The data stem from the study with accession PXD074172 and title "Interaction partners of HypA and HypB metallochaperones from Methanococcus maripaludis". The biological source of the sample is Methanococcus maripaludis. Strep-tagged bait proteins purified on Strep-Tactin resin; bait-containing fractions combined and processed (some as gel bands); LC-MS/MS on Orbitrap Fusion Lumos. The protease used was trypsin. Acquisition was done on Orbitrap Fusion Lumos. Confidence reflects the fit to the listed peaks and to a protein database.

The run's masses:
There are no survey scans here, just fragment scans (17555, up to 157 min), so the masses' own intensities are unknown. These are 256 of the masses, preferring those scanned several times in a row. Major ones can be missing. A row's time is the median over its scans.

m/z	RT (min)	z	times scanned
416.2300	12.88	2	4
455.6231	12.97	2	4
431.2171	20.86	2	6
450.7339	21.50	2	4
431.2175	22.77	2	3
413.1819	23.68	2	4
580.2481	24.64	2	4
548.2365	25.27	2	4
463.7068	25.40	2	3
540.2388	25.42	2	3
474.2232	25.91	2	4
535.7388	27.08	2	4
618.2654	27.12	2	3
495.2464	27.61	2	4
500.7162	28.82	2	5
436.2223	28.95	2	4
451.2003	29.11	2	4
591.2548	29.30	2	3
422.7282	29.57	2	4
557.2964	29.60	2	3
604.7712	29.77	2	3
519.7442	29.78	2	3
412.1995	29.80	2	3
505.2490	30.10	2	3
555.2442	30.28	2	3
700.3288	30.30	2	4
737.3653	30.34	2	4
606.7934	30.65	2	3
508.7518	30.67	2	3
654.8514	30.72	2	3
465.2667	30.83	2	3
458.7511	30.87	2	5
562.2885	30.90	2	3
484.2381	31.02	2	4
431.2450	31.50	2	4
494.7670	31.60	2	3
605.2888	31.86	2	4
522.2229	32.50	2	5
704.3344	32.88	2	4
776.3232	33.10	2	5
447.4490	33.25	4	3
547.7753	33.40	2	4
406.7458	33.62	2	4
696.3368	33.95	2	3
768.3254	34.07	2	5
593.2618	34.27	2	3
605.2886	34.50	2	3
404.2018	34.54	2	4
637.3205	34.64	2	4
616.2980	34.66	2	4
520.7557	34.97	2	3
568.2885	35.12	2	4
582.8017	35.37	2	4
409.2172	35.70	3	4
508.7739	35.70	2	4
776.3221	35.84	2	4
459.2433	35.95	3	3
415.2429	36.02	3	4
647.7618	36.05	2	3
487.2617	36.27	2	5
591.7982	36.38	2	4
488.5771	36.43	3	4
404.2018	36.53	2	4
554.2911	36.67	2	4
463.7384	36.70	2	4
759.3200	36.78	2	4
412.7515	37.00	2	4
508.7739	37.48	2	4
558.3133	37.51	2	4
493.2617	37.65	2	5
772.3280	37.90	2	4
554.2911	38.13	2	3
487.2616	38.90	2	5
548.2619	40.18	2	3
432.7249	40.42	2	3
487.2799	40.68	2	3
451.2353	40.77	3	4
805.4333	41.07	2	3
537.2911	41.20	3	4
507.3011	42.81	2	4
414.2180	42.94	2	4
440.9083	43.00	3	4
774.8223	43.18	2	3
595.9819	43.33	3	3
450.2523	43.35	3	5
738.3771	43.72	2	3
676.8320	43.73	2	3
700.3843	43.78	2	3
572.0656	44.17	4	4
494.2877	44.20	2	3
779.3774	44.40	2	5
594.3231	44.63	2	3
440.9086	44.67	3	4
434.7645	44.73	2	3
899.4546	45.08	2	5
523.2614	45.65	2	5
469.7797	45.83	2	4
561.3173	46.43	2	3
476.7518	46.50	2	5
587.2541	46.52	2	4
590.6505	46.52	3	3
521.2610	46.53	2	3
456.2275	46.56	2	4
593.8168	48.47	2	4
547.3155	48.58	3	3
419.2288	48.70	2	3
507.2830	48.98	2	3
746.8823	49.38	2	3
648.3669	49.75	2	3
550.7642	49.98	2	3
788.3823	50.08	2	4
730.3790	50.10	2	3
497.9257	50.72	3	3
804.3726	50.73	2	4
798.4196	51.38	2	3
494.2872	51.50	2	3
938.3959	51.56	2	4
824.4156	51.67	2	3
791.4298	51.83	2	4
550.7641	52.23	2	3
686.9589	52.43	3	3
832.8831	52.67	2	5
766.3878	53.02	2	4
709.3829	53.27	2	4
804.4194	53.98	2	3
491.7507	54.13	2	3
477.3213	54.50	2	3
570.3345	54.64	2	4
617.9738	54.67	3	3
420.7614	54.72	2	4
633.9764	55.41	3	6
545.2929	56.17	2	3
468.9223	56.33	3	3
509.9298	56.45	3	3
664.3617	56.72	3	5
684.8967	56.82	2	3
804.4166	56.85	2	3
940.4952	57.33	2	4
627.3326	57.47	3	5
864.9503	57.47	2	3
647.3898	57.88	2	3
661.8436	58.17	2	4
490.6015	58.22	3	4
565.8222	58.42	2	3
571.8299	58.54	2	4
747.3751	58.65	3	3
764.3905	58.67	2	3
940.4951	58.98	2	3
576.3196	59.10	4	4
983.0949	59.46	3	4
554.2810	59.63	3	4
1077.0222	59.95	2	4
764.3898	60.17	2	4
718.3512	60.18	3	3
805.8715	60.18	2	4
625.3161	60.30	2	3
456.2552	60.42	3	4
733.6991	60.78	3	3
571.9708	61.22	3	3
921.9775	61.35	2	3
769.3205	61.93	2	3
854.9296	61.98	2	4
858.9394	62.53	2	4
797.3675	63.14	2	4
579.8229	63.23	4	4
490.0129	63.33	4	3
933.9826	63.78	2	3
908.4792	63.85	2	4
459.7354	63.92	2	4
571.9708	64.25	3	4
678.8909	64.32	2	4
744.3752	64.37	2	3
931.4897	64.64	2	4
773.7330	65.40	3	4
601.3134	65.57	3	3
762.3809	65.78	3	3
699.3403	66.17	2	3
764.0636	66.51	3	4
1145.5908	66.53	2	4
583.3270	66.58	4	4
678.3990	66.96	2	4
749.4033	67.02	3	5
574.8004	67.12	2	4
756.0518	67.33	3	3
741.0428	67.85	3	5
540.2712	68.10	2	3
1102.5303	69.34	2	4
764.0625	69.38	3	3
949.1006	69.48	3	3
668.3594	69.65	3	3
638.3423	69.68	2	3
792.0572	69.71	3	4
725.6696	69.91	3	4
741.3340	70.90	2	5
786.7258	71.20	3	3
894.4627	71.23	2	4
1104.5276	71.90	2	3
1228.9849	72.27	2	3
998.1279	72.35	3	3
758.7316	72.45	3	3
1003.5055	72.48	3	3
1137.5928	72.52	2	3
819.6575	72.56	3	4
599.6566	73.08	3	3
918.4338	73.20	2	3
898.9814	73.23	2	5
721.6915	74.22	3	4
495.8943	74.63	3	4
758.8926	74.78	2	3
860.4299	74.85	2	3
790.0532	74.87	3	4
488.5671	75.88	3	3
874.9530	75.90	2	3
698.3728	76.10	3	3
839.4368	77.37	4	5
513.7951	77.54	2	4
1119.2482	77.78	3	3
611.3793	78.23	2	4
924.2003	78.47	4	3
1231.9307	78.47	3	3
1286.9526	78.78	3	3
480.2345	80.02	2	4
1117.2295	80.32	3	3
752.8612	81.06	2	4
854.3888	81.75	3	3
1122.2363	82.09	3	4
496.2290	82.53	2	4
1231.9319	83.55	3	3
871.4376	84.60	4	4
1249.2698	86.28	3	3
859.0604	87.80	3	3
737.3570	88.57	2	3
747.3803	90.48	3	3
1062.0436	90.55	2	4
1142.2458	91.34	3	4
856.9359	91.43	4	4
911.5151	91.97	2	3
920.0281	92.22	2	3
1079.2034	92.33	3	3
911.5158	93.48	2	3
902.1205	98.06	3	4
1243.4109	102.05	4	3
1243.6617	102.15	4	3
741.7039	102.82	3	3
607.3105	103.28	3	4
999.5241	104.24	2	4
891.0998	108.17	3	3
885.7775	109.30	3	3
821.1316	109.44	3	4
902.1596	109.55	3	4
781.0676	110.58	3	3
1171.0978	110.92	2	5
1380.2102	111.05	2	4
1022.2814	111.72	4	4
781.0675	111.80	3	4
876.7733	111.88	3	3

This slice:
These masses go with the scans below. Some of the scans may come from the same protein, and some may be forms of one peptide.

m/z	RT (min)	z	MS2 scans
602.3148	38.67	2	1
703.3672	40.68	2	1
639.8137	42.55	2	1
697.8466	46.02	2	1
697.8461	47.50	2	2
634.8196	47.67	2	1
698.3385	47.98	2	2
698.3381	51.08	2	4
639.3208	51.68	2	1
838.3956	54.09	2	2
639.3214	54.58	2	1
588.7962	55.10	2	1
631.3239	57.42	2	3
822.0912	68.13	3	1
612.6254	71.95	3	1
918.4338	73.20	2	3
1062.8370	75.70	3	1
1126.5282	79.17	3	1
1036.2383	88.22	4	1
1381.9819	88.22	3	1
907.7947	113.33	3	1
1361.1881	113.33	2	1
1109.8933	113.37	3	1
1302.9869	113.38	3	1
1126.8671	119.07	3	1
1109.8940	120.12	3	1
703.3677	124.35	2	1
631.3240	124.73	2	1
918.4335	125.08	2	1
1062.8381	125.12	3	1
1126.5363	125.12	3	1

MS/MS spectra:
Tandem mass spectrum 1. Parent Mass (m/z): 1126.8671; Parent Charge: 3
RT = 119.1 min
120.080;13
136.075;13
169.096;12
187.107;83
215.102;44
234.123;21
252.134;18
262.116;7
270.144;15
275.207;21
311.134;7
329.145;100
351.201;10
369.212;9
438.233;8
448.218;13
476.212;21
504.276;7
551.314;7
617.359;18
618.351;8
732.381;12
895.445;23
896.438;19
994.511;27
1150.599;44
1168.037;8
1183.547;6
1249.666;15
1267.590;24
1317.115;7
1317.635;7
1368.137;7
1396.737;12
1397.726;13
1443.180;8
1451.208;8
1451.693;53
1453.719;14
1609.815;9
Fragment annotation: 275.207 is y2, 504.276 is y4, 617.359 is y5, 732.381 is y6, 895.445 is y7, 994.511 is y8, 1150.599 is y10, 1249.666 is y11, 1396.737 is y12, 1267.590 is y22²⁺, 1317.115 is y23²⁺, 1451.693 is y26²⁺, 215.102 is b2, 329.145 is b3, 476.212 is b4, 1443.180 is y26-NH3²⁺, 311.134 is b3-H2O, 187.107 is a2, 448.218 is a4, 169.096 is int PA, 234.123 is int NF-CO, 252.134 is int PAT-H2O, 262.116 is int NF, 270.144 is int PAT, 369.212 is int PATV, 120.080 is imm(F), 136.075 is imm(Y)
Candidate: DVNFPATVSIN[Deamidated]AQGQDC[Carbamidomethyl]YFVGVVYDLNDKK selected as M+1
Est. probability: 60%
Not ruled out: DVNFPATVSINAQGQ[Deamidated]DC[Carbamidomethyl]YFVGVVYDLNDKK selected as M+1 (15%); DVNFPATVSINAQ[Deamidated]GQDC[Carbamidomethyl]YFVGVVYDLNDKK selected as M+1 (15%)
Source protein: Methanogen extracellular protein (TIGR04279 family) (MMP0369, Q6M0A2)

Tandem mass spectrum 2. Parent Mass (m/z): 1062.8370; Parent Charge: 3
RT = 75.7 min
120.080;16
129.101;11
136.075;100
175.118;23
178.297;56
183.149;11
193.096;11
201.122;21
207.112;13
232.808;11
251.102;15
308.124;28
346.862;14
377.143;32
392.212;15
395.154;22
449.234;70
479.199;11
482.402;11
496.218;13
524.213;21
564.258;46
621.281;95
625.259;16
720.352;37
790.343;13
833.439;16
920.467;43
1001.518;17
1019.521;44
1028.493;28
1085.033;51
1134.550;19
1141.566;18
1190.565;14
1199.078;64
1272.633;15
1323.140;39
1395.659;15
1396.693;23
Fragment annotation: 392.212 is y4, 449.234 is y5, 564.258 is y6, 621.281 is y7, 720.352 is y8, 833.439 is y9, 920.467 is y10, 1019.521 is y11, 1134.550 is y12, 1395.659 is y14, 1028.493 is y21²⁺, 1085.033 is y22²⁺, 1141.566 is y23²⁺, 1199.078 is y24²⁺, 1272.633 is y25²⁺, 1323.140 is y26²⁺, 1396.693 is y27²⁺, 308.124 is b3, 395.154 is b4, 790.343 is b7, 129.101 is y1-H2O, 1001.518 is y11-H2O, 1190.565 is y24-NH3²⁺, 377.143 is b4-H2O, 524.213 is b5-H2O, 625.259 is b6-H2O, 201.122 is int SL, 251.102 is int YS, 120.080 is imm(F), 136.075 is imm(Y)
Candidate: SGYSFTFDIIGTSTADKNFDVSLVGN[Deamidated]GGTSK
Est. probability: 98%
Source protein: Methanogen extracellular protein (TIGR04279 family) (MMP0369, Q6M0A2)

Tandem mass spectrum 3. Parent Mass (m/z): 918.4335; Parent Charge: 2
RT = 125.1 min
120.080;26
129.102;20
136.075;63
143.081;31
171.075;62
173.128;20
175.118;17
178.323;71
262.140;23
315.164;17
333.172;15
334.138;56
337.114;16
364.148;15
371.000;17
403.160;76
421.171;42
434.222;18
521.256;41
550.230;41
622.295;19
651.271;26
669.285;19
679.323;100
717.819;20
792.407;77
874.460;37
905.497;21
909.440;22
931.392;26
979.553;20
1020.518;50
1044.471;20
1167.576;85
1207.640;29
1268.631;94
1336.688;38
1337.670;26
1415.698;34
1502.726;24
Fragment annotation: 262.140 is y2, 333.172 is y3, 434.222 is y4, 521.256 is y5, 622.295 is y6, 679.323 is y7, 792.407 is y8, 905.497 is y9, 1020.518 is y10, 1167.576 is y11, 1268.631 is y12, 1415.698 is y13, 1502.726 is y14, 171.075 is b2, 334.138 is b3, 421.171 is b4, 669.285 is b6, 931.392 is b8, 1044.471 is b9, 129.102 is y1-H2O, 315.164 is y3-H2O, 403.160 is b4-H2O, 550.230 is b5-H2O, 651.271 is b6-H2O, 143.081 is a2, 909.440 is precursor-H2O²⁺, 364.148 is int TFD, 120.080 is imm(F), 136.075 is imm(Y)
Candidate: [Delta:H(2)C(2)]-SGYSFTFDIIGTSTADK
Est. probability: 85%
Source protein: Methanogen extracellular protein (TIGR04279 family) (MMP0369, Q6M0A2)

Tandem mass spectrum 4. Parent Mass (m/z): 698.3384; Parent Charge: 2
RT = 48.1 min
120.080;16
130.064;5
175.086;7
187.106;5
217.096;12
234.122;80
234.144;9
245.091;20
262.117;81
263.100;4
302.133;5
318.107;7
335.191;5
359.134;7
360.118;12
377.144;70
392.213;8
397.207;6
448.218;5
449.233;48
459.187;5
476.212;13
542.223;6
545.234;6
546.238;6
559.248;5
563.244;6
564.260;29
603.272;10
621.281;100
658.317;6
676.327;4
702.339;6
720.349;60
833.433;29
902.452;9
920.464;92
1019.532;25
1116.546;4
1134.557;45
Against scan 2, the neutral mass is about 1790.83 Da lighter. The peaks in common include that scan's y5, y6, y7, y8, y9, y10, y11 and y12.
Fragment annotation: 234.144 is y2, 335.191 is y3, 392.213 is y4, 449.233 is y5, 564.260 is y6, 621.281 is y7, 720.349 is y8, 833.433 is y9, 920.464 is y10, 1019.532 is y11, 1134.557 is y12, 262.117 is b2, 377.144 is b3, 476.212 is b4, 563.244 is b5, 676.327 is b6, 603.272 is y7-H2O, 702.339 is y8-H2O, 902.452 is y10-H2O, 1116.546 is y12-H2O, 245.091 is b2-NH3, 359.134 is b3-H2O, 360.118 is b3-NH3, 459.187 is b4-NH3, 545.234 is b5-H2O, 658.317 is b6-H2O, 234.122 is a2, 448.218 is a4, 187.106 is int VS, 263.100 is int FD, 302.133 is int DVS, 120.080 is imm(F)
Candidate: NFDVSLVGN[Deamidated]GGTSK
Est. probability: 99%
Source protein: Methanogen extracellular protein (TIGR04279 family) (MMP0369, Q6M0A2)

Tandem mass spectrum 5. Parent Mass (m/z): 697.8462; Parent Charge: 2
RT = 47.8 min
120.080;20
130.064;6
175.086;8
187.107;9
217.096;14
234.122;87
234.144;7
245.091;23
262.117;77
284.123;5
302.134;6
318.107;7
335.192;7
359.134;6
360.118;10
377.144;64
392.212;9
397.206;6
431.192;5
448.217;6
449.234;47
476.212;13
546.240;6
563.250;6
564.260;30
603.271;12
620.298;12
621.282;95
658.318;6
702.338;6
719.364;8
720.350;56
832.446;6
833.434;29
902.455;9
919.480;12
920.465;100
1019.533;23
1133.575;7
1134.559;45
Against scan 4, the neutral mass is about 0.98 Da lighter. Recurring here: that scan's b2, b3, b4, y2, y3, y4 and y5. Moved by the same mass: scan 4's y7 to 620.298, y8 to 719.364, y9 to 832.446, y10 to 919.480, y12 to 1133.575.
Fragment annotation: 234.144 is y2, 335.192 is y3, 392.212 is y4, 449.234 is y5, 620.298 is y7, 719.364 is y8, 832.446 is y9, 919.480 is y10, 1133.575 is y12, 262.117 is b2, 377.144 is b3, 476.212 is b4, 603.271 is y7-NH3, 702.338 is y8-NH3, 902.455 is y10-NH3, 245.091 is b2-NH3, 359.134 is b3-H2O, 360.118 is b3-NH3, 658.318 is b6-H2O, 234.122 is a2, 448.217 is a4, 187.107 is int VS, 284.123 is int DVS-H2O, 302.134 is int DVS, 120.080 is imm(F)
Candidate: NFDVSLVGNGGTSK
Est. probability: 99%
Source protein: Methanogen extracellular protein (TIGR04279 family) (MMP0369, Q6M0A2)

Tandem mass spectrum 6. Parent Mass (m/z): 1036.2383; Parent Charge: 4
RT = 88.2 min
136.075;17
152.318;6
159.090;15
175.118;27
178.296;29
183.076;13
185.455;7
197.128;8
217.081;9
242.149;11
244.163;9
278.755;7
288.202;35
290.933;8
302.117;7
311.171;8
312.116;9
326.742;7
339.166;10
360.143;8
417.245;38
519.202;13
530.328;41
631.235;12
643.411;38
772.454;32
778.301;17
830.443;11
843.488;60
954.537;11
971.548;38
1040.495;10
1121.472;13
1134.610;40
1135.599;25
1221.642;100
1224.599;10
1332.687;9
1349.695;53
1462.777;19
Fragment annotation: 175.118 is y1, 288.202 is y2, 417.245 is y3, 530.328 is y4, 643.411 is y5, 772.454 is y6, 843.488 is y7, 971.548 is y8, 1134.610 is y9, 1221.642 is y10, 1349.695 is y11, 1462.777 is y12, 631.235 is b5, 778.301 is b6, 1332.687 is y11-NH3, 183.076 is b2-H2O, 312.116 is b3-H2O, 217.081 is int SE, 242.149 is int QL, 136.075 is imm(Y), 159.090 is imm(W)
Candidate: EAEDWFNTQTEELNQQVVSSSEQLQSYQAEIIELR
Est. probability: 90%

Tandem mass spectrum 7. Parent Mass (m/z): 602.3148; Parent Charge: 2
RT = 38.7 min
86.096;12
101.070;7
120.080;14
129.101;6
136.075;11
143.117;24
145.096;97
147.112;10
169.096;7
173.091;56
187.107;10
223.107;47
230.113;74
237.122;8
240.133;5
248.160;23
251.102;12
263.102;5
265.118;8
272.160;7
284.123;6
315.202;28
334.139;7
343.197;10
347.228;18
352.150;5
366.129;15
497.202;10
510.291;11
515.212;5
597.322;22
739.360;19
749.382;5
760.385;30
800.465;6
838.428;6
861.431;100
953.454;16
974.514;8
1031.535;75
Fragment annotation: 147.112 is y1, 248.160 is y2, 347.228 is y3, 510.291 is y4, 597.322 is y5, 760.385 is y6, 861.431 is y7, 974.514 is y8, 1031.535 is y9, 173.091 is b2, 230.113 is b3, 343.197 is b4, 129.101 is y1-H2O, 145.096 is a2, 315.202 is a4, 223.107 is int YS-CO, 237.122 is int TY-CO, 251.102 is int YS, 265.118 is int TY, 272.160 is int GIT, 334.139 is int TYS-H2O, 352.150 is int TYS, 515.212 is int TYSY, 86.096 is imm(L/I), 136.075 is imm(Y)
Candidate: TAGITYSYVTK
Est. probability: 99%
Source protein: Methanogen extracellular protein (TIGR04279 family) (MMP0369, Q6M0A2)

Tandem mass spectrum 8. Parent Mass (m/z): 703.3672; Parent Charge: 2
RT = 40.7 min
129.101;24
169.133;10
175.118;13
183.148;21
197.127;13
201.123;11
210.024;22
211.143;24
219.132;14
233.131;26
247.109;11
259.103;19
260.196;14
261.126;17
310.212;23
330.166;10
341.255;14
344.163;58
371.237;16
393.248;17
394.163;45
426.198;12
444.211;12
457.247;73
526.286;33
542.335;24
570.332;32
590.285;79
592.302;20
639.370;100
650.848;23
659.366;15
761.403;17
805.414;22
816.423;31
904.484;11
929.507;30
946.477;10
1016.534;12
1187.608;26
Fragment annotation: 219.132 is y2, 341.255 is b3, 816.423 is b7, 929.507 is b8, 1016.534 is b9, 1187.608 is b11, 650.848 is b12²⁺, 201.123 is y2-H2O
Candidate: KIVAM[Oxidation]EQISGNLS
Est. probability: 99%
Source protein: Methanogen extracellular protein (TIGR04279 family) (MMP0369, Q6M0A2)

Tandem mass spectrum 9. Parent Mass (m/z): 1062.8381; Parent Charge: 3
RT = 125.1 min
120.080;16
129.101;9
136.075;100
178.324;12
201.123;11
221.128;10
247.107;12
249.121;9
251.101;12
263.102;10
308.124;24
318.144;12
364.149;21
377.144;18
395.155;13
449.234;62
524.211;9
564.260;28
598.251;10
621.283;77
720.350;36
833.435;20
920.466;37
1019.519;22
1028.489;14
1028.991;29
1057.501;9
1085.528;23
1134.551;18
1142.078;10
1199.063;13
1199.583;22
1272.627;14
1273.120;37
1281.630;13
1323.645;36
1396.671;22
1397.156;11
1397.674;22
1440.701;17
Same precursor as scan 2, but 49 min later. Recurring here: scan 2's y7, y8, y9, y10, y12, y21²⁺, y25²⁺ and y27²⁺.
Fragment annotation: 449.234 is y5, 564.260 is y6, 621.283 is y7, 720.350 is y8, 833.435 is y9, 920.466 is y10, 1134.551 is y12, 1281.630 is y13, 1028.489 is y21²⁺, 1272.627 is y25²⁺, 1396.671 is y27²⁺, 308.124 is b3, 395.155 is b4, 129.101 is y1-H2O, 377.144 is b4-H2O, 524.211 is b5-H2O, 201.123 is int SL, 221.128 is int FT-CO, 249.121 is int FT, 251.101 is int YS, 263.102 is int FD, 364.149 is int TFD, 120.080 is imm(F), 136.075 is imm(Y), 1028.991 is y21²⁺ iso1, 1273.120 is y25²⁺ iso1
Candidate: SGYSFTFDIIGTSTADKNFDVSLVGN[Deamidated]GGTSK
Est. probability: 90%
Source protein: Methanogen extracellular protein (TIGR04279 family) (MMP0369, Q6M0A2)

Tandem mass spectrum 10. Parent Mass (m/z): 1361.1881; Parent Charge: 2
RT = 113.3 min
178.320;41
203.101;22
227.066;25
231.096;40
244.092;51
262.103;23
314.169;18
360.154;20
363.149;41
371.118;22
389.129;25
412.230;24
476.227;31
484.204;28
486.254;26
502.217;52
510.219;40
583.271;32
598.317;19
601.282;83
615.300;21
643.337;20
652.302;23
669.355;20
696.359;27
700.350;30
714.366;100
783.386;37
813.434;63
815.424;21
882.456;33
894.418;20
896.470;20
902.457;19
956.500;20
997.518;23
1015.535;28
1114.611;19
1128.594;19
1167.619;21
Fragment annotation: 262.103 is y2, 363.149 is y3, 510.219 is y4, 894.418 is y8, 601.282 is b6, 714.366 is b7, 813.434 is b8, 244.092 is y2-H2O, 583.271 is b6-H2O, 696.359 is b7-H2O, 882.456 is b9-H2O, 1167.619 is b12-H2O, 203.101 is int TE-CO, 231.096 is int TE, 314.169 is int LEA, 389.129 is int DDSA
Candidate: VIDDSALVSLTASSIQNILEAAFTEN
Est. probability: 90%
Source protein: Methanogen extracellular protein (TIGR04279 family) (MMP0369, Q6M0A2)

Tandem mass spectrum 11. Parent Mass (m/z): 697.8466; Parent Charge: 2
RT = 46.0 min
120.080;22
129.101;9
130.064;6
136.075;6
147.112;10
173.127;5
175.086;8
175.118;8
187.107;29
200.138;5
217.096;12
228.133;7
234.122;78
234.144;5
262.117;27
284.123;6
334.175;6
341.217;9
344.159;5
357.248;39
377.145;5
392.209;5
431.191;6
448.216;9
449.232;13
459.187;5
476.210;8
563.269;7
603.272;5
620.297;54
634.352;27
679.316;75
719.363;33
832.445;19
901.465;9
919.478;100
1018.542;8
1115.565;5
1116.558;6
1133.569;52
Same precursor as scan 5, but 2 min earlier. Shared peaks include that scan's y2, y4, y5, y7, y8, y9, y10 and y12.
Fragment annotation: 147.112 is y1, 234.144 is y2, 392.209 is y4, 449.232 is y5, 563.269 is y6, 620.297 is y7, 719.363 is y8, 832.445 is y9, 919.478 is y10, 1018.542 is y11, 1133.569 is y12, 262.117 is b2, 377.145 is b3, 476.210 is b4, 129.101 is y1-H2O, 603.272 is y7-NH3, 901.465 is y10-H2O, 1115.565 is y12-H2O, 1116.558 is y12-NH3, 459.187 is b4-NH3, 234.122 is a2, 448.216 is a4, 187.107 is int VS, 120.080 is imm(F)
Candidate: NFDVSLVGNGGTSK
Est. probability: 99%
Source protein: Methanogen extracellular protein (TIGR04279 family) (MMP0369, Q6M0A2)

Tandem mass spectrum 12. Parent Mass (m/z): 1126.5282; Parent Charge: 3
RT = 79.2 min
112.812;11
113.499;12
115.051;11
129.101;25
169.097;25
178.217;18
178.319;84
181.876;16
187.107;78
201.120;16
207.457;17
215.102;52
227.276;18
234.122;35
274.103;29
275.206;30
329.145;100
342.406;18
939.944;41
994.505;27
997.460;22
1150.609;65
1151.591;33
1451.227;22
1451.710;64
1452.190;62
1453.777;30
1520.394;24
Fragment annotation: 275.206 is y2, 994.505 is y8, 1150.609 is y10, 1451.710 is y26²⁺, 215.102 is b2, 329.145 is b3, 129.101 is y1-H2O, 187.107 is a2, 169.097 is int PA
Candidate: DVNFPATVSIN[Deamidated]AQGQDC[Carbamidomethyl]YFVGVVYDLNDKK
Est. probability: 35%
Not ruled out: DVNFPATVSINAQ[Deamidated]GQDC[Carbamidomethyl]YFVGVVYDLNDKK (10%); DVNFPATVSINAQGQ[Deamidated]DC[Carbamidomethyl]YFVGVVYDLNDKK (10%)
Source protein: Methanogen extracellular protein (TIGR04279 family) (MMP0369, Q6M0A2), if the peptide is right

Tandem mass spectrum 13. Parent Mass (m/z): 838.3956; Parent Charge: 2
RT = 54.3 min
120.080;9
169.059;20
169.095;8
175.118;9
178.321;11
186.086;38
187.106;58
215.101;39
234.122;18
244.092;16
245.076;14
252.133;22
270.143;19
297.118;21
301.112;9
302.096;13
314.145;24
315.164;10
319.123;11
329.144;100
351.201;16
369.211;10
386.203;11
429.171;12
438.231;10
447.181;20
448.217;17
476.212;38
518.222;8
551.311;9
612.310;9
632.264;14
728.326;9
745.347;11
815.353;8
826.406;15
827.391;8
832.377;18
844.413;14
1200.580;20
Fragment annotation: 319.123 is y3, 447.181 is y4, 518.222 is y5, 632.264 is y6, 832.377 is y8, 1200.580 is y12, 215.101 is b2, 329.144 is b3, 476.212 is b4, 745.347 is b7, 844.413 is b8, 244.092 is y2-H2O, 245.076 is y2-NH3, 301.112 is y3-H2O, 302.096 is y3-NH3, 429.171 is y4-H2O, 815.353 is y8-NH3, 728.326 is b7-NH3, 826.406 is b8-H2O, 827.391 is b8-NH3, 187.106 is a2, 448.217 is a4, 169.095 is int PA, 186.086 is int NA, 252.133 is int PAT-H2O, 270.143 is int PAT, 314.145 is int NAQ, 315.164 is int SIN, 369.211 is int PATV, 386.203 is int SINA, 120.080 is imm(F)
Candidate: DVNFPATVSINAQGQD
Est. probability: 99%
Source protein: Methanogen extracellular protein (TIGR04279 family) (MMP0369, Q6M0A2)

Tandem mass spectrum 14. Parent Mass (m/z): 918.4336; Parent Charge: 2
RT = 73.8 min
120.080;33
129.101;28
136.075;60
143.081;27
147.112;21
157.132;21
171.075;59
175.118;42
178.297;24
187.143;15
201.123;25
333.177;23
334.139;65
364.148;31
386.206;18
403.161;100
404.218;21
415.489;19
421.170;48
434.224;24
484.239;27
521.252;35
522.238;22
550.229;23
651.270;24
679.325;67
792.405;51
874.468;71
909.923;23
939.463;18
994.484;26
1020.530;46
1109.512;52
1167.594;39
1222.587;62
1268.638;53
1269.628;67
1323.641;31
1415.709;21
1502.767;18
The same precursor as scan 3, but 51 min earlier. Recurring here: that scan's y4, y5, y7, y8, y10, y11, y12 and y13.
Fragment annotation: 147.112 is y1, 333.177 is y3, 434.224 is y4, 521.252 is y5, 679.325 is y7, 792.405 is y8, 1020.530 is y10, 1167.594 is y11, 1268.638 is y12, 1415.709 is y13, 1502.767 is y14, 171.075 is b2, 334.139 is b3, 421.170 is b4, 129.101 is y1-H2O, 403.161 is b4-H2O, 550.229 is b5-H2O, 651.270 is b6-H2O, 143.081 is a2, 909.923 is precursor-NH3²⁺, 364.148 is int TFD, 120.080 is imm(F), 136.075 is imm(Y)
Candidate: [Delta:H(2)C(2)]-SGYSFTFDIIGTSTADK
Est. probability: 85%
Source protein: Methanogen extracellular protein (TIGR04279 family) (MMP0369, Q6M0A2)

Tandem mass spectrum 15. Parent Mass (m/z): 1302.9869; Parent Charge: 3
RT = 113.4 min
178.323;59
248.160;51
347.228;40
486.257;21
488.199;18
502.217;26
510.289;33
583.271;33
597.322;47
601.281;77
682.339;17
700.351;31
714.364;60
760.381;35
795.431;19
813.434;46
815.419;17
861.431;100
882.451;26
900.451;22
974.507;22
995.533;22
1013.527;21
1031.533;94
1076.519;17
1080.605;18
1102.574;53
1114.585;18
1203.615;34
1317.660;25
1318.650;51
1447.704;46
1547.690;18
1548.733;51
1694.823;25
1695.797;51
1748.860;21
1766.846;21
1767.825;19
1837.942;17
Compared with scan 10, the neutral mass is about 1185.58 Da heavier. Recurring here: scan 10's b6, b7 and b8. Shifted by that mass: that scan's y2 to 1447.704 (y13 here), y3 to 1548.733 (y14 here), y4 to 1695.797 (y15 here).
Fragment annotation: 248.160 is y2, 347.228 is y3, 510.289 is y4, 597.322 is y5, 760.381 is y6, 861.431 is y7, 974.507 is y8, 1031.533 is y9, 1102.574 is y10, 1203.615 is y11, 1318.650 is y12, 1447.704 is y13, 1548.733 is y14, 1695.797 is y15, 1766.846 is y16, 601.281 is b6, 714.364 is b7, 813.434 is b8, 900.451 is b9, 1114.585 is b11, 1013.527 is y9-H2O, 1748.860 is y16-H2O, 583.271 is b6-H2O, 795.431 is b8-H2O, 882.451 is b9-H2O, 995.533 is b10-H2O
Candidate: VIDDSALVSLTASSIQNILEAAFTEN[Deamidated]TAGITYSYVTK
Est. probability: 95%
Source protein: Methanogen extracellular protein (TIGR04279 family) (MMP0369, Q6M0A2)

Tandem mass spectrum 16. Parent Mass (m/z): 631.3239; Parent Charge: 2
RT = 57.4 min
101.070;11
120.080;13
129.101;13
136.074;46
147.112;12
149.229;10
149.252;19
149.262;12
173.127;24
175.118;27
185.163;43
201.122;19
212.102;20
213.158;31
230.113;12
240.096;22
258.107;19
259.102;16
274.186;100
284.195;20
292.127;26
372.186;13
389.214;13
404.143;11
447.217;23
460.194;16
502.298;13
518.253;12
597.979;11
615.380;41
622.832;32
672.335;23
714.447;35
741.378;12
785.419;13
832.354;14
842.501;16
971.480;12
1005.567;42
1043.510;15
Compared with scan 8, this peptide measures about 144.09 Da lighter. Moved by the same mass: scan 8's b7 to 672.335 (b6 here), b8 to 785.419 (b7 here), b11 to 1043.510 (b10 here).
Fragment annotation: 213.158 is b2, 284.195 is b3, 672.335 is b6, 785.419 is b7, 1043.510 is b10, 201.122 is y2-H2O, 372.186 is y4-H2O, 185.163 is a2, 101.070 is imm(Q)
Candidate: IVAMEQISGNLS
Est. probability: 90%
Source protein: Methanogen extracellular protein (TIGR04279 family) (MMP0369, Q6M0A2)

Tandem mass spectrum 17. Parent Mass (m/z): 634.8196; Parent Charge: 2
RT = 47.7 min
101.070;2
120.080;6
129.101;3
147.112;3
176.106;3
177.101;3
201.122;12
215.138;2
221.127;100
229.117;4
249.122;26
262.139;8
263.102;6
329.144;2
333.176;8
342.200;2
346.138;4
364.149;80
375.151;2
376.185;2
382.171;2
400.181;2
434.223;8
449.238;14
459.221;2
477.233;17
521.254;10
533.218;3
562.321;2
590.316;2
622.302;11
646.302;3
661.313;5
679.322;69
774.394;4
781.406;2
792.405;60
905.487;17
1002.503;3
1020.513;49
Compared with scan 3, this peptide measures about 567.23 Da lighter. Recurring here: that scan's y3, y4, y5, y6, y7, y8, y9 and y10. Shifted by that mass: that scan's b9 to 477.233 (b4 here).
Fragment annotation: 147.112 is y1, 262.139 is y2, 333.176 is y3, 434.223 is y4, 521.254 is y5, 622.302 is y6, 679.322 is y7, 792.405 is y8, 905.487 is y9, 1020.513 is y10, 249.122 is b2, 364.149 is b3, 477.233 is b4, 590.316 is b5, 129.101 is y1-H2O, 661.313 is y7-H2O, 774.394 is y8-H2O, 1002.503 is y10-H2O, 346.138 is b3-H2O, 459.221 is b4-H2O, 221.127 is a2, 449.238 is a4, 562.321 is a5, 201.122 is int DI-CO, 229.117 is int DI, 263.102 is int FD, 342.200 is int DII, 375.151 is int STAD, 376.185 is int FDI, 120.080 is imm(F)
Candidate: TFDIIGTSTADK
Est. probability: 99%
Source protein: Methanogen extracellular protein (TIGR04279 family) (MMP0369, Q6M0A2)

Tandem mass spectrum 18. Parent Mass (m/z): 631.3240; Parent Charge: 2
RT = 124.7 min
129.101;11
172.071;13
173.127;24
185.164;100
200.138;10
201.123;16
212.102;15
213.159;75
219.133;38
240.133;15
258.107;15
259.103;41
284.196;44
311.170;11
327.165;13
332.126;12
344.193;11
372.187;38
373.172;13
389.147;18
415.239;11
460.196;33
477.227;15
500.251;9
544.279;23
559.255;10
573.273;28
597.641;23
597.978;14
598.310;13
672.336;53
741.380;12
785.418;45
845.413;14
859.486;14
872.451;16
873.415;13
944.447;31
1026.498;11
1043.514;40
The same precursor as scan 16, but 67 min later. Recurring here: scan 16's b2, b3, b6, b7 and b10.
Fragment annotation: 219.133 is y2, 477.227 is y5, 213.159 is b2, 284.196 is b3, 415.239 is b4, 544.279 is b5, 672.336 is b6, 785.418 is b7, 872.451 is b8, 1043.514 is b10, 201.123 is y2-H2O, 372.187 is y4-H2O, 373.172 is y4-NH3, 185.164 is a2, 172.071 is int GN, 258.107 is int EQ, 259.103 is int SGN, 332.126 is int AME, 389.147 is int MEQ
Candidate: IVAMEQISGNLS
Est. probability: 99%
Source protein: Methanogen extracellular protein (TIGR04279 family) (MMP0369, Q6M0A2)

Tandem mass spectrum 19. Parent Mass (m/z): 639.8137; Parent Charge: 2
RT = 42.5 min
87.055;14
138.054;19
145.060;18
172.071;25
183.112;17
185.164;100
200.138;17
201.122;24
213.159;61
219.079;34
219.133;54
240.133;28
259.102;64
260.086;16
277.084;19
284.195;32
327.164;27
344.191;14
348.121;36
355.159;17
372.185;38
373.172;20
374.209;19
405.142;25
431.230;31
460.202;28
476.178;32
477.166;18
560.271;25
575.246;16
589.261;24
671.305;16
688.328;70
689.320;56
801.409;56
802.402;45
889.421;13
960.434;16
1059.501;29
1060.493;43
Compared with scan 18, the neutral mass is about 16.98 Da heavier. Shared peaks include that scan's b2, b3 and y2. Shifted by that mass: that scan's b10 to 1060.493.
Fragment annotation: 219.133 is y2, 213.159 is b2, 284.195 is b3, 431.230 is b4, 560.271 is b5, 688.328 is b6, 801.409 is b7, 1060.493 is b10, 201.122 is y2-H2O, 373.172 is y4-H2O, 460.202 is y5-H2O, 671.305 is b6-NH3, 185.164 is a2, 145.060 is int SG, 219.079 is int AM[Oxidation], 260.086 is int SGN[Deamidated], 277.084 is int M[Oxidation]E, 348.121 is int AM[Oxidation]E, 405.142 is int M[Oxidation]EQ, 476.178 is int AM[Oxidation]EQ
Candidate: IVAM[Oxidation]EQISGN[Deamidated]LS
Est. probability: 50%
Not ruled out: IVAM[Oxidation]EQ[Deamidated]ISGNLS (45%)
Localization is not certain.
Source protein: Methanogen extracellular protein (TIGR04279 family) (MMP0369, Q6M0A2)

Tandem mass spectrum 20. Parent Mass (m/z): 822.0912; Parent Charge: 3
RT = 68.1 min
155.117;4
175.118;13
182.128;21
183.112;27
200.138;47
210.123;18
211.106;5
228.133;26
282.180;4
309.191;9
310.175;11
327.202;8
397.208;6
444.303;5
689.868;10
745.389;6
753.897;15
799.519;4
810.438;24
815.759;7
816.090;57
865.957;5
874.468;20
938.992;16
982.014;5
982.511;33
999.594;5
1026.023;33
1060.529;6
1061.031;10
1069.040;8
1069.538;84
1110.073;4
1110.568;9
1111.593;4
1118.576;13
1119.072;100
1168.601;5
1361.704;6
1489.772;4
Fragment annotation: 175.118 is y1, 444.303 is y3, 799.519 is y6, 999.594 is y8, 689.868 is y11²⁺, 753.897 is y12²⁺, 810.438 is y13²⁺, 874.468 is y14²⁺, 938.992 is y15²⁺, 982.511 is y16²⁺, 1026.023 is y17²⁺, 1069.538 is y18²⁺, 1119.072 is y19²⁺, 1168.601 is y20²⁺, 228.133 is b2, 327.202 is b3, 1361.704 is y11-NH3, 1489.772 is y12-NH3, 745.389 is y12-NH3²⁺, 865.957 is y14-NH3²⁺, 1060.529 is y18-H2O²⁺, 1061.031 is y18-NH3²⁺, 1110.073 is y19-H2O²⁺, 1110.568 is y19-NH3²⁺, 210.123 is b2-H2O, 211.106 is b2-NH3, 309.191 is b3-H2O, 310.175 is b3-NH3, 397.208 is b4-NH3, 200.138 is a2, 816.090 is precursor-H2O³⁺
Candidate: QVVSSSEQLQSYQ[Deamidated]AEIIELRR
Est. probability: 95%

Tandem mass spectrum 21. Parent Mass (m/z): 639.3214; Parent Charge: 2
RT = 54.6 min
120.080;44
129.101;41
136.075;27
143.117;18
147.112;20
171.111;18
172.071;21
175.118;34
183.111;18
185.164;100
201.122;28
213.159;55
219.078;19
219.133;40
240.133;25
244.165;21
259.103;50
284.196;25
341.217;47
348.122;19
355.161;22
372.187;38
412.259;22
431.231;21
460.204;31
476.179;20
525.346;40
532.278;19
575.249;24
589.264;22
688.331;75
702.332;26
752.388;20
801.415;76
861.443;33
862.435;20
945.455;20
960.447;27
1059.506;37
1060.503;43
Compared with scan 18, this peptide measures about 15.99 Da heavier. Recurring here: scan 18's b2, b3 and y2. Moved by the same mass: that scan's b4 to 431.231, b6 to 688.331, b7 to 801.415, b10 to 1059.506.
Fragment annotation: 219.133 is y2, 213.159 is b2, 284.196 is b3, 431.231 is b4, 688.331 is b6, 801.415 is b7, 1059.506 is b10, 201.122 is y2-H2O, 372.187 is y4-H2O, 460.204 is y5-NH3, 185.164 is a2, 143.117 is int VA-CO, 171.111 is int VA, 172.071 is int GN, 219.078 is int AM[Oxidation], 259.103 is int SGN, 348.122 is int AM[Oxidation]E, 476.179 is int AM[Oxidation]EQ, 1060.503 is b10 iso1
Candidate: IVAM[Oxidation]EQISGNLS
Est. probability: 99%
Source protein: Methanogen extracellular protein (TIGR04279 family) (MMP0369, Q6M0A2)

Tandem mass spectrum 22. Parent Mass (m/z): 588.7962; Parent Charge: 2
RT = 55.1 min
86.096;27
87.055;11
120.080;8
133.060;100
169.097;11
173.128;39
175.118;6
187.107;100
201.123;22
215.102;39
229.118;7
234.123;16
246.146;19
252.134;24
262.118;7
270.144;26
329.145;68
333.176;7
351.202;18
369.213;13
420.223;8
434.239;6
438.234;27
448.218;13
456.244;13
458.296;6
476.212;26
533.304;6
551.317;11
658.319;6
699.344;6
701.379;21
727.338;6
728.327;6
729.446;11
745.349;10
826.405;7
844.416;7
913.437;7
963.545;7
Relative to scan 13, the neutral mass is about 499.20 Da lighter. The peaks in common include that scan's b2, b3, b4, b7 and b8. Moved by the same mass: that scan's y6 to 133.060 (y1 here), y8 to 333.176 (y3 here), y12 to 701.379 (y7 here).
Fragment annotation: 133.060 is y1, 246.146 is y2, 333.176 is y3, 701.379 is y7, 215.102 is b2, 329.145 is b3, 476.212 is b4, 745.349 is b7, 844.416 is b8, 229.118 is y2-NH3, 727.338 is b7-H2O, 728.327 is b7-NH3, 826.405 is b8-H2O, 913.437 is b9-H2O, 187.107 is a2, 448.218 is a4, 169.097 is int PA, 173.128 is int TV-CO, 201.123 is int TV, 234.123 is int NF-CO, 252.134 is int PAT-H2O, 262.118 is int NF, 270.144 is int PAT, 369.213 is int PATV, 456.244 is int PATVS, 86.096 is imm(L/I), 87.055 is imm(N), 120.080 is imm(F)
Candidate: DVNFPATVSIN
Est. probability: 99%
Source protein: Methanogen extracellular protein (TIGR04279 family) (MMP0369, Q6M0A2)

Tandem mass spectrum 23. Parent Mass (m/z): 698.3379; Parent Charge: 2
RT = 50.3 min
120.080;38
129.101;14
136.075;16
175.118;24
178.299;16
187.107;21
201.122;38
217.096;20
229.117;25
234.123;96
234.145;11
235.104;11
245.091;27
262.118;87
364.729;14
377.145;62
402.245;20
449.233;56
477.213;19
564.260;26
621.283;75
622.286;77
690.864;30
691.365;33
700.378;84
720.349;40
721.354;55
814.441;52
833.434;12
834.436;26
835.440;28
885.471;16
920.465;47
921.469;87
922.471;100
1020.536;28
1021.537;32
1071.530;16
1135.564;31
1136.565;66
The same precursor as scan 4, but 2 min later. Recurring here: that scan's b3, y2, y5, y6, y7, y8, y9 and y10.
Fragment annotation: 234.145 is y2, 449.233 is y5, 564.260 is y6, 621.283 is y7, 720.349 is y8, 833.434 is y9, 920.465 is y10, 262.118 is b2, 377.145 is b3, 129.101 is y1-H2O, 245.091 is b2-NH3, 234.123 is a2, 120.080 is imm(F)
Candidate: NFDVSLVGN[Deamidated]GGTSK
Est. probability: 99%
Source protein: Methanogen extracellular protein (TIGR04279 family) (MMP0369, Q6M0A2)

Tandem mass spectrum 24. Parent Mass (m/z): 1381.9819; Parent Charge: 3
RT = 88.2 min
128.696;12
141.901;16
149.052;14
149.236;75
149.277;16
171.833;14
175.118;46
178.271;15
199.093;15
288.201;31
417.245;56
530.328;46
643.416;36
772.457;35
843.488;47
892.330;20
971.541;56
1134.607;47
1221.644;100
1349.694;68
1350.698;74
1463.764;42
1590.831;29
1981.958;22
Fragment annotation: 175.118 is y1, 288.201 is y2, 417.245 is y3, 530.328 is y4, 643.416 is y5, 772.457 is y6, 843.488 is y7, 971.541 is y8, 1134.607 is y9, 1221.644 is y10, 1349.694 is y11, 1590.831 is y13, 892.330 is b7, 1350.698 is y11 iso1
Candidate: EAEDWFNTQTEELNQQVVSSSEQLQSYQAEIIELR selected as M+2
Est. probability: 70%
Not ruled out: EAEDWFNTQTEELNQQVVSSSEQLQ[Deamidated]SYQAEIIELR selected as M+1 (15%)
The extra dalton could be deamidation or an isotope peak.

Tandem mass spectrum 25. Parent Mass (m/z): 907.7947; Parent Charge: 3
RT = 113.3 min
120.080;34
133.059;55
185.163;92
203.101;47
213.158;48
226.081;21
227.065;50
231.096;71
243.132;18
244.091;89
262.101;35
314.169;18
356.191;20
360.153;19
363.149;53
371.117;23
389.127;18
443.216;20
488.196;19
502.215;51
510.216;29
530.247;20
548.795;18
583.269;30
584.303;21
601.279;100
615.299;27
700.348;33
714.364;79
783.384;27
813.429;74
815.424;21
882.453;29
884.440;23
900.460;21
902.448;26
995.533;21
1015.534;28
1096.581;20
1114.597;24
The same neutral mass as scan 10, at another charge and at about the same time. Shared peaks include that scan's b6, b7, b8, y2, y3 and y4.
Fragment annotation: 133.059 is y1, 262.101 is y2, 363.149 is y3, 510.216 is y4, 213.158 is b2, 530.247 is b5, 601.279 is b6, 714.364 is b7, 813.429 is b8, 900.460 is b9, 1114.597 is b11, 244.091 is y2-H2O, 583.269 is b6-H2O, 882.453 is b9-H2O, 995.533 is b10-H2O, 1096.581 is b11-H2O, 185.163 is a2, 203.101 is int TE-CO, 231.096 is int TE, 243.132 is int LE, 314.169 is int LEA, 356.191 is int IQN, 389.127 is int DDSA, 120.080 is imm(F)
Candidate: VIDDSALVSLTASSIQNILEAAFTEN
Est. probability: 90%
Source protein: Methanogen extracellular protein (TIGR04279 family) (MMP0369, Q6M0A2)

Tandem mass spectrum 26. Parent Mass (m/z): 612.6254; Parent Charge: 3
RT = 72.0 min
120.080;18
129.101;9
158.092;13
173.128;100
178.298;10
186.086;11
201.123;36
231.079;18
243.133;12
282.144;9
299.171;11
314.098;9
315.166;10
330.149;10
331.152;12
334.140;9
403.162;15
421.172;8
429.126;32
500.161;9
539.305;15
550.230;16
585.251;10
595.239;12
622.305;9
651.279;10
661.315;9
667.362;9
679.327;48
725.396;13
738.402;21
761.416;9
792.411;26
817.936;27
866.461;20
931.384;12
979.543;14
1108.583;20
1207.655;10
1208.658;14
Fragment annotation: 622.305 is y6, 679.327 is y7, 792.411 is y8, 334.140 is b3, 421.172 is b4, 931.384 is b8, 129.101 is y1-H2O, 315.166 is y3-H2O, 661.315 is y7-H2O, 403.162 is b4-H2O, 550.230 is b5-H2O, 651.279 is b6-H2O, 120.080 is imm(F)
Candidate: [Delta:H(2)C(2)]-SGYSFTFDIIGTSTADK
Est. probability: 35%
Source protein: Methanogen extracellular protein (TIGR04279 family) (MMP0369, Q6M0A2), if the peptide is right

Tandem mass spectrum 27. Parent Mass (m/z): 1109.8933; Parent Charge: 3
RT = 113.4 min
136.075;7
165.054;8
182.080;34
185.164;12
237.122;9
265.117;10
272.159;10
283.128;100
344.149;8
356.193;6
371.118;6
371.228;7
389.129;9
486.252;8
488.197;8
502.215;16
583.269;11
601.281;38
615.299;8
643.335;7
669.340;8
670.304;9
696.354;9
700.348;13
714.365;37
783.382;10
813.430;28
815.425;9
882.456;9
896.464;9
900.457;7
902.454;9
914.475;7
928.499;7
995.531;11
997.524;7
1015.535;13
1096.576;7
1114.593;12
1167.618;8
Relative to scan 25, this peptide measures about 606.30 Da heavier. Shared peaks include scan 25's b6, b7, b8, b9 and b11.
Fragment annotation: 182.080 is y1, 283.128 is y2, 601.281 is b6, 714.365 is b7, 813.430 is b8, 900.457 is b9, 1114.593 is b11, 265.117 is y2-H2O, 583.269 is b6-H2O, 696.354 is b7-H2O, 882.456 is b9-H2O, 995.531 is b10-H2O, 1096.576 is b11-H2O, 1167.618 is b12-H2O, 185.164 is a2, 272.159 is int SAL, 356.193 is int IQN, 371.228 is int SALV, 389.129 is int DDSA, 136.075 is imm(Y)
Candidate: VIDDSALVSLTASSIQNILEAAFTENTAGITY
Est. probability: 60%
Source protein: Methanogen extracellular protein (TIGR04279 family) (MMP0369, Q6M0A2), if the peptide is right

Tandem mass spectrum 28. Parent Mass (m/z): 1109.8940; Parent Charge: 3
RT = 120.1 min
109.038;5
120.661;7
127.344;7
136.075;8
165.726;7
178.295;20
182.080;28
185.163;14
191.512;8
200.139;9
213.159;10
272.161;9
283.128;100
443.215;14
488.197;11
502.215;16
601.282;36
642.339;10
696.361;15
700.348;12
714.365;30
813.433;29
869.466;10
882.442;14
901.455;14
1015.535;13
Compared with scan 25, the neutral mass is about 606.30 Da heavier. The peaks in common include that scan's b2, b6, b7 and b8.
Fragment annotation: 182.080 is y1, 283.128 is y2, 213.159 is b2, 443.215 is b4, 601.282 is b6, 714.365 is b7, 813.433 is b8, 696.361 is b7-H2O, 882.442 is b9-H2O, 185.163 is a2, 272.161 is int SAL, 136.075 is imm(Y)
Candidate: VIDDSALVSLTASSIQNILEAAFTENTAGITY
Est. probability: 60%
Source protein: Methanogen extracellular protein (TIGR04279 family) (MMP0369, Q6M0A2), if the peptide is right

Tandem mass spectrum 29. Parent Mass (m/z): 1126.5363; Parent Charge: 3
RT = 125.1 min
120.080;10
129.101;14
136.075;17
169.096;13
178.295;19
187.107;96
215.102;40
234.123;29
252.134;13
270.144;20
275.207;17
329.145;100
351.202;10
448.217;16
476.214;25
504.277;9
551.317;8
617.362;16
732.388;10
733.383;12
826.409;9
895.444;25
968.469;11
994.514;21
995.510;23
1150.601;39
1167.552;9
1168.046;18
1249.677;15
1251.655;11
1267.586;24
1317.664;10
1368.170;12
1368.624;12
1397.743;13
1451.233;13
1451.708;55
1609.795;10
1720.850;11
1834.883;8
Fragment annotation: 275.207 is y2, 504.277 is y4, 617.362 is y5, 732.388 is y6, 895.444 is y7, 994.514 is y8, 1150.601 is y10, 1249.677 is y11, 1834.883 is y15, 1167.552 is y20²⁺, 1267.586 is y22²⁺, 1451.708 is y26²⁺, 215.102 is b2, 329.145 is b3, 476.214 is b4, 129.101 is y1-H2O, 826.409 is b8-H2O, 187.107 is a2, 448.217 is a4, 169.096 is int PA, 252.134 is int PAT-H2O, 270.144 is int PAT, 120.080 is imm(F), 136.075 is imm(Y), 995.510 is y8 iso1, 1168.046 is y20²⁺ iso1
Candidate: DVNFPATVSIN[Deamidated]AQGQDC[Carbamidomethyl]YFVGVVYDLNDKK
Est. probability: 30%
Not ruled out: DVNFPATVSINAQ[Deamidated]GQDC[Carbamidomethyl]YFVGVVYDLNDKK (30%); DVNFPATVSINAQGQ[Deamidated]DC[Carbamidomethyl]YFVGVVYDLNDKK (25%)
Localization is not certain.
Source protein: Methanogen extracellular protein (TIGR04279 family) (MMP0369, Q6M0A2)

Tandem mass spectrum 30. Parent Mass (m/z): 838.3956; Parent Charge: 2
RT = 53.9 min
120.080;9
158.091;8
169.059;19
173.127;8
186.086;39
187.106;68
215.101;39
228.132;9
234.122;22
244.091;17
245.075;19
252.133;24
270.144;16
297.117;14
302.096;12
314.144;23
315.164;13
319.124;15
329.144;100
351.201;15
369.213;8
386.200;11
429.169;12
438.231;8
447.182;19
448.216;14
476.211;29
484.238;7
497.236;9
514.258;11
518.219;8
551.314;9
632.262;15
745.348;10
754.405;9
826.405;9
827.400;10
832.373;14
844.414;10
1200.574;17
The same precursor as scan 13 and at about the same time. The peaks in common include scan 13's b7, b8, y3, y4, y5, y6, y8 and y12.
Fragment annotation: 319.124 is y3, 447.182 is y4, 518.219 is y5, 632.262 is y6, 832.373 is y8, 1200.574 is y12, 215.101 is b2, 329.144 is b3, 476.211 is b4, 745.348 is b7, 844.414 is b8, 244.091 is y2-H2O, 245.075 is y2-NH3, 302.096 is y3-NH3, 429.169 is y4-H2O, 826.405 is b8-H2O, 187.106 is a2, 448.216 is a4, 158.091 is int NA-CO, 186.086 is int NA, 228.132 is int IN, 252.133 is int PAT-H2O, 270.144 is int PAT, 314.144 is int NAQ, 315.164 is int SIN, 369.213 is int PATV, 386.200 is int SINA, 120.080 is imm(F)
Candidate: DVNFPATVSINAQGQD
Est. probability: 99%
Source protein: Methanogen extracellular protein (TIGR04279 family) (MMP0369, Q6M0A2)

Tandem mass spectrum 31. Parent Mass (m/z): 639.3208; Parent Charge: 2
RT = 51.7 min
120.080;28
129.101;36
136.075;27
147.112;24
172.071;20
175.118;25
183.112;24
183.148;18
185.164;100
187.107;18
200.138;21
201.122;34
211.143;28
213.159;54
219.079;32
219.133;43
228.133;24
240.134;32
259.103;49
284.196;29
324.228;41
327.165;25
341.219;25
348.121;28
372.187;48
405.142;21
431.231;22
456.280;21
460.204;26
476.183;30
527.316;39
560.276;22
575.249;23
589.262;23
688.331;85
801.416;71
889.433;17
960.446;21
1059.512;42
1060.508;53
Same precursor as scan 21, but 3 min earlier. Shared peaks include scan 21's b2, b3, b4, b6, b7, b10 and y2.
Fragment annotation: 219.133 is y2, 213.159 is b2, 284.196 is b3, 431.231 is b4, 560.276 is b5, 688.331 is b6, 801.416 is b7, 1059.512 is b10, 201.122 is y2-H2O, 372.187 is y4-H2O, 460.204 is y5-NH3, 185.164 is a2, 172.071 is int GN, 200.138 is int NL-CO, 219.079 is int AM[Oxidation], 228.133 is int NL, 259.103 is int SGN, 348.121 is int AM[Oxidation]E, 405.142 is int M[Oxidation]EQ, 476.183 is int AM[Oxidation]EQ, 1060.508 is b10 iso1
Candidate: IVAM[Oxidation]EQISGNLS
Est. probability: 99%
Source protein: Methanogen extracellular protein (TIGR04279 family) (MMP0369, Q6M0A2)

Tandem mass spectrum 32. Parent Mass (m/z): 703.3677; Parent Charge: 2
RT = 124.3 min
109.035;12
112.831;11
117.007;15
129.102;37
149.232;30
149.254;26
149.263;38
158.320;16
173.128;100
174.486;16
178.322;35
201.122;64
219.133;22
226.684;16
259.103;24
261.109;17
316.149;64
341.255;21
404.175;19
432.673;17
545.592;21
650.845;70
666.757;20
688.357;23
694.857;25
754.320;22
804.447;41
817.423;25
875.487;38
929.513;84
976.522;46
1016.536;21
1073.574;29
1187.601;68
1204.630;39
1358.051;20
Same precursor as scan 8, but 84 min later. Recurring here: that scan's b3, b8, b9, b11, b12²⁺ and y2.
Fragment annotation: 219.133 is y2, 341.255 is b3, 688.357 is b6, 929.513 is b8, 1016.536 is b9, 1073.574 is b10, 1187.601 is b11, 650.845 is b12²⁺, 201.122 is y2-H2O, 316.149 is y3-NH3, 694.857 is precursor-NH3²⁺, 259.103 is int SGN
Candidate: KIVAM[Oxidation]EQISGNLS
Est. probability: 99%
Source protein: Methanogen extracellular protein (TIGR04279 family) (MMP0369, Q6M0A2)

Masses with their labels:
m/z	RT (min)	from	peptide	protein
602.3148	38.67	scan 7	TAGITYSYVTK	Methanogen extracellular protein (TIGR04279 family) (Q6M0A2)
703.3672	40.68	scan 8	KIVAM[Oxidation]EQISGNLS	Methanogen extracellular protein (TIGR04279 family) (Q6M0A2)
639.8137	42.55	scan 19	IVAM[Oxidation]EQISGN[Deamidated]LS (site uncertain)	Methanogen extracellular protein (TIGR04279 family) (Q6M0A2)
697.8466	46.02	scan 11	NFDVSLVGNGGTSK	Methanogen extracellular protein (TIGR04279 family) (Q6M0A2)
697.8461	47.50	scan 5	NFDVSLVGNGGTSK	Methanogen extracellular protein (TIGR04279 family) (Q6M0A2)
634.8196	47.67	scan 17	TFDIIGTSTADK	Methanogen extracellular protein (TIGR04279 family) (Q6M0A2)
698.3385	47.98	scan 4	NFDVSLVGN[Deamidated]GGTSK	Methanogen extracellular protein (TIGR04279 family) (Q6M0A2)
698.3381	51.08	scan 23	NFDVSLVGN[Deamidated]GGTSK	Methanogen extracellular protein (TIGR04279 family) (Q6M0A2)
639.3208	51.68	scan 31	IVAM[Oxidation]EQISGNLS	Methanogen extracellular protein (TIGR04279 family) (Q6M0A2)
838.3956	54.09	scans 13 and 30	DVNFPATVSINAQGQD	Methanogen extracellular protein (TIGR04279 family) (Q6M0A2)
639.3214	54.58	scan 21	IVAM[Oxidation]EQISGNLS	Methanogen extracellular protein (TIGR04279 family) (Q6M0A2)
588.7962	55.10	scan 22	DVNFPATVSIN	Methanogen extracellular protein (TIGR04279 family) (Q6M0A2)
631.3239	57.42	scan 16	IVAMEQISGNLS	Methanogen extracellular protein (TIGR04279 family) (Q6M0A2)
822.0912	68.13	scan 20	QVVSSSEQLQSYQ[Deamidated]AEIIELRR	-
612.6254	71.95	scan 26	[Delta:H(2)C(2)]-SGYSFTFDIIGTSTADK (only a guess)	Methanogen extracellular protein (TIGR04279 family) (Q6M0A2), if the peptide is right
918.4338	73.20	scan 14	[Delta:H(2)C(2)]-SGYSFTFDIIGTSTADK	Methanogen extracellular protein (TIGR04279 family) (Q6M0A2)
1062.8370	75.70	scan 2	SGYSFTFDIIGTSTADKNFDVSLVGN[Deamidated]GGTSK	Methanogen extracellular protein (TIGR04279 family) (Q6M0A2)
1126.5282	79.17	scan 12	DVNFPATVSIN[Deamidated]AQGQDC[Carbamidomethyl]YFVGVVYDLNDKK (only a guess)	Methanogen extracellular protein (TIGR04279 family) (Q6M0A2), if the peptide is right
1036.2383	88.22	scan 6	EAEDWFNTQTEELNQQVVSSSEQLQSYQAEIIELR	-
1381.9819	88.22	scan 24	EAEDWFNTQTEELNQQVVSSSEQLQSYQAEIIELR selected as M+2 (uncertain)	-
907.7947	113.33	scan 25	VIDDSALVSLTASSIQNILEAAFTEN	Methanogen extracellular protein (TIGR04279 family) (Q6M0A2)
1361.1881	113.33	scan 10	VIDDSALVSLTASSIQNILEAAFTEN	Methanogen extracellular protein (TIGR04279 family) (Q6M0A2)
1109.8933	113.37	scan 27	VIDDSALVSLTASSIQNILEAAFTENTAGITY (uncertain)	Methanogen extracellular protein (TIGR04279 family) (Q6M0A2), if the peptide is right
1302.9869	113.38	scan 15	VIDDSALVSLTASSIQNILEAAFTEN[Deamidated]TAGITYSYVTK	Methanogen extracellular protein (TIGR04279 family) (Q6M0A2)
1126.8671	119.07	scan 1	DVNFPATVSIN[Deamidated]AQGQDC[Carbamidomethyl]YFVGVVYDLNDKK selected as M+1 (uncertain)	Methanogen extracellular protein (TIGR04279 family) (Q6M0A2)
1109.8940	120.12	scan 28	VIDDSALVSLTASSIQNILEAAFTENTAGITY (uncertain)	Methanogen extracellular protein (TIGR04279 family) (Q6M0A2), if the peptide is right
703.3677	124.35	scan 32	KIVAM[Oxidation]EQISGNLS	Methanogen extracellular protein (TIGR04279 family) (Q6M0A2)
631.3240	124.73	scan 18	IVAMEQISGNLS	Methanogen extracellular protein (TIGR04279 family) (Q6M0A2)
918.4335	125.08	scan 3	[Delta:H(2)C(2)]-SGYSFTFDIIGTSTADK	Methanogen extracellular protein (TIGR04279 family) (Q6M0A2)
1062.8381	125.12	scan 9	SGYSFTFDIIGTSTADKNFDVSLVGN[Deamidated]GGTSK	Methanogen extracellular protein (TIGR04279 family) (Q6M0A2)
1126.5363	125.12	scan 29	DVNFPATVSIN[Deamidated]AQGQDC[Carbamidomethyl]YFVGVVYDLNDKK (site uncertain)	Methanogen extracellular protein (TIGR04279 family) (Q6M0A2)

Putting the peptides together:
- Scans 1, 2, 3, 4, 5, 7, 8, 9, 10, 11, 13, 14, 15, 16, 17, 18, 19, 21, 22, 23, 25, 29, 30, 31 and 32: 12 peptides of Methanogen extracellular protein (TIGR04279 family) (MMP0369, Q6M0A2). These scans cover residues 545-654 of its 654 residues. Scans 12, 26, 27 and 28 may belong here too.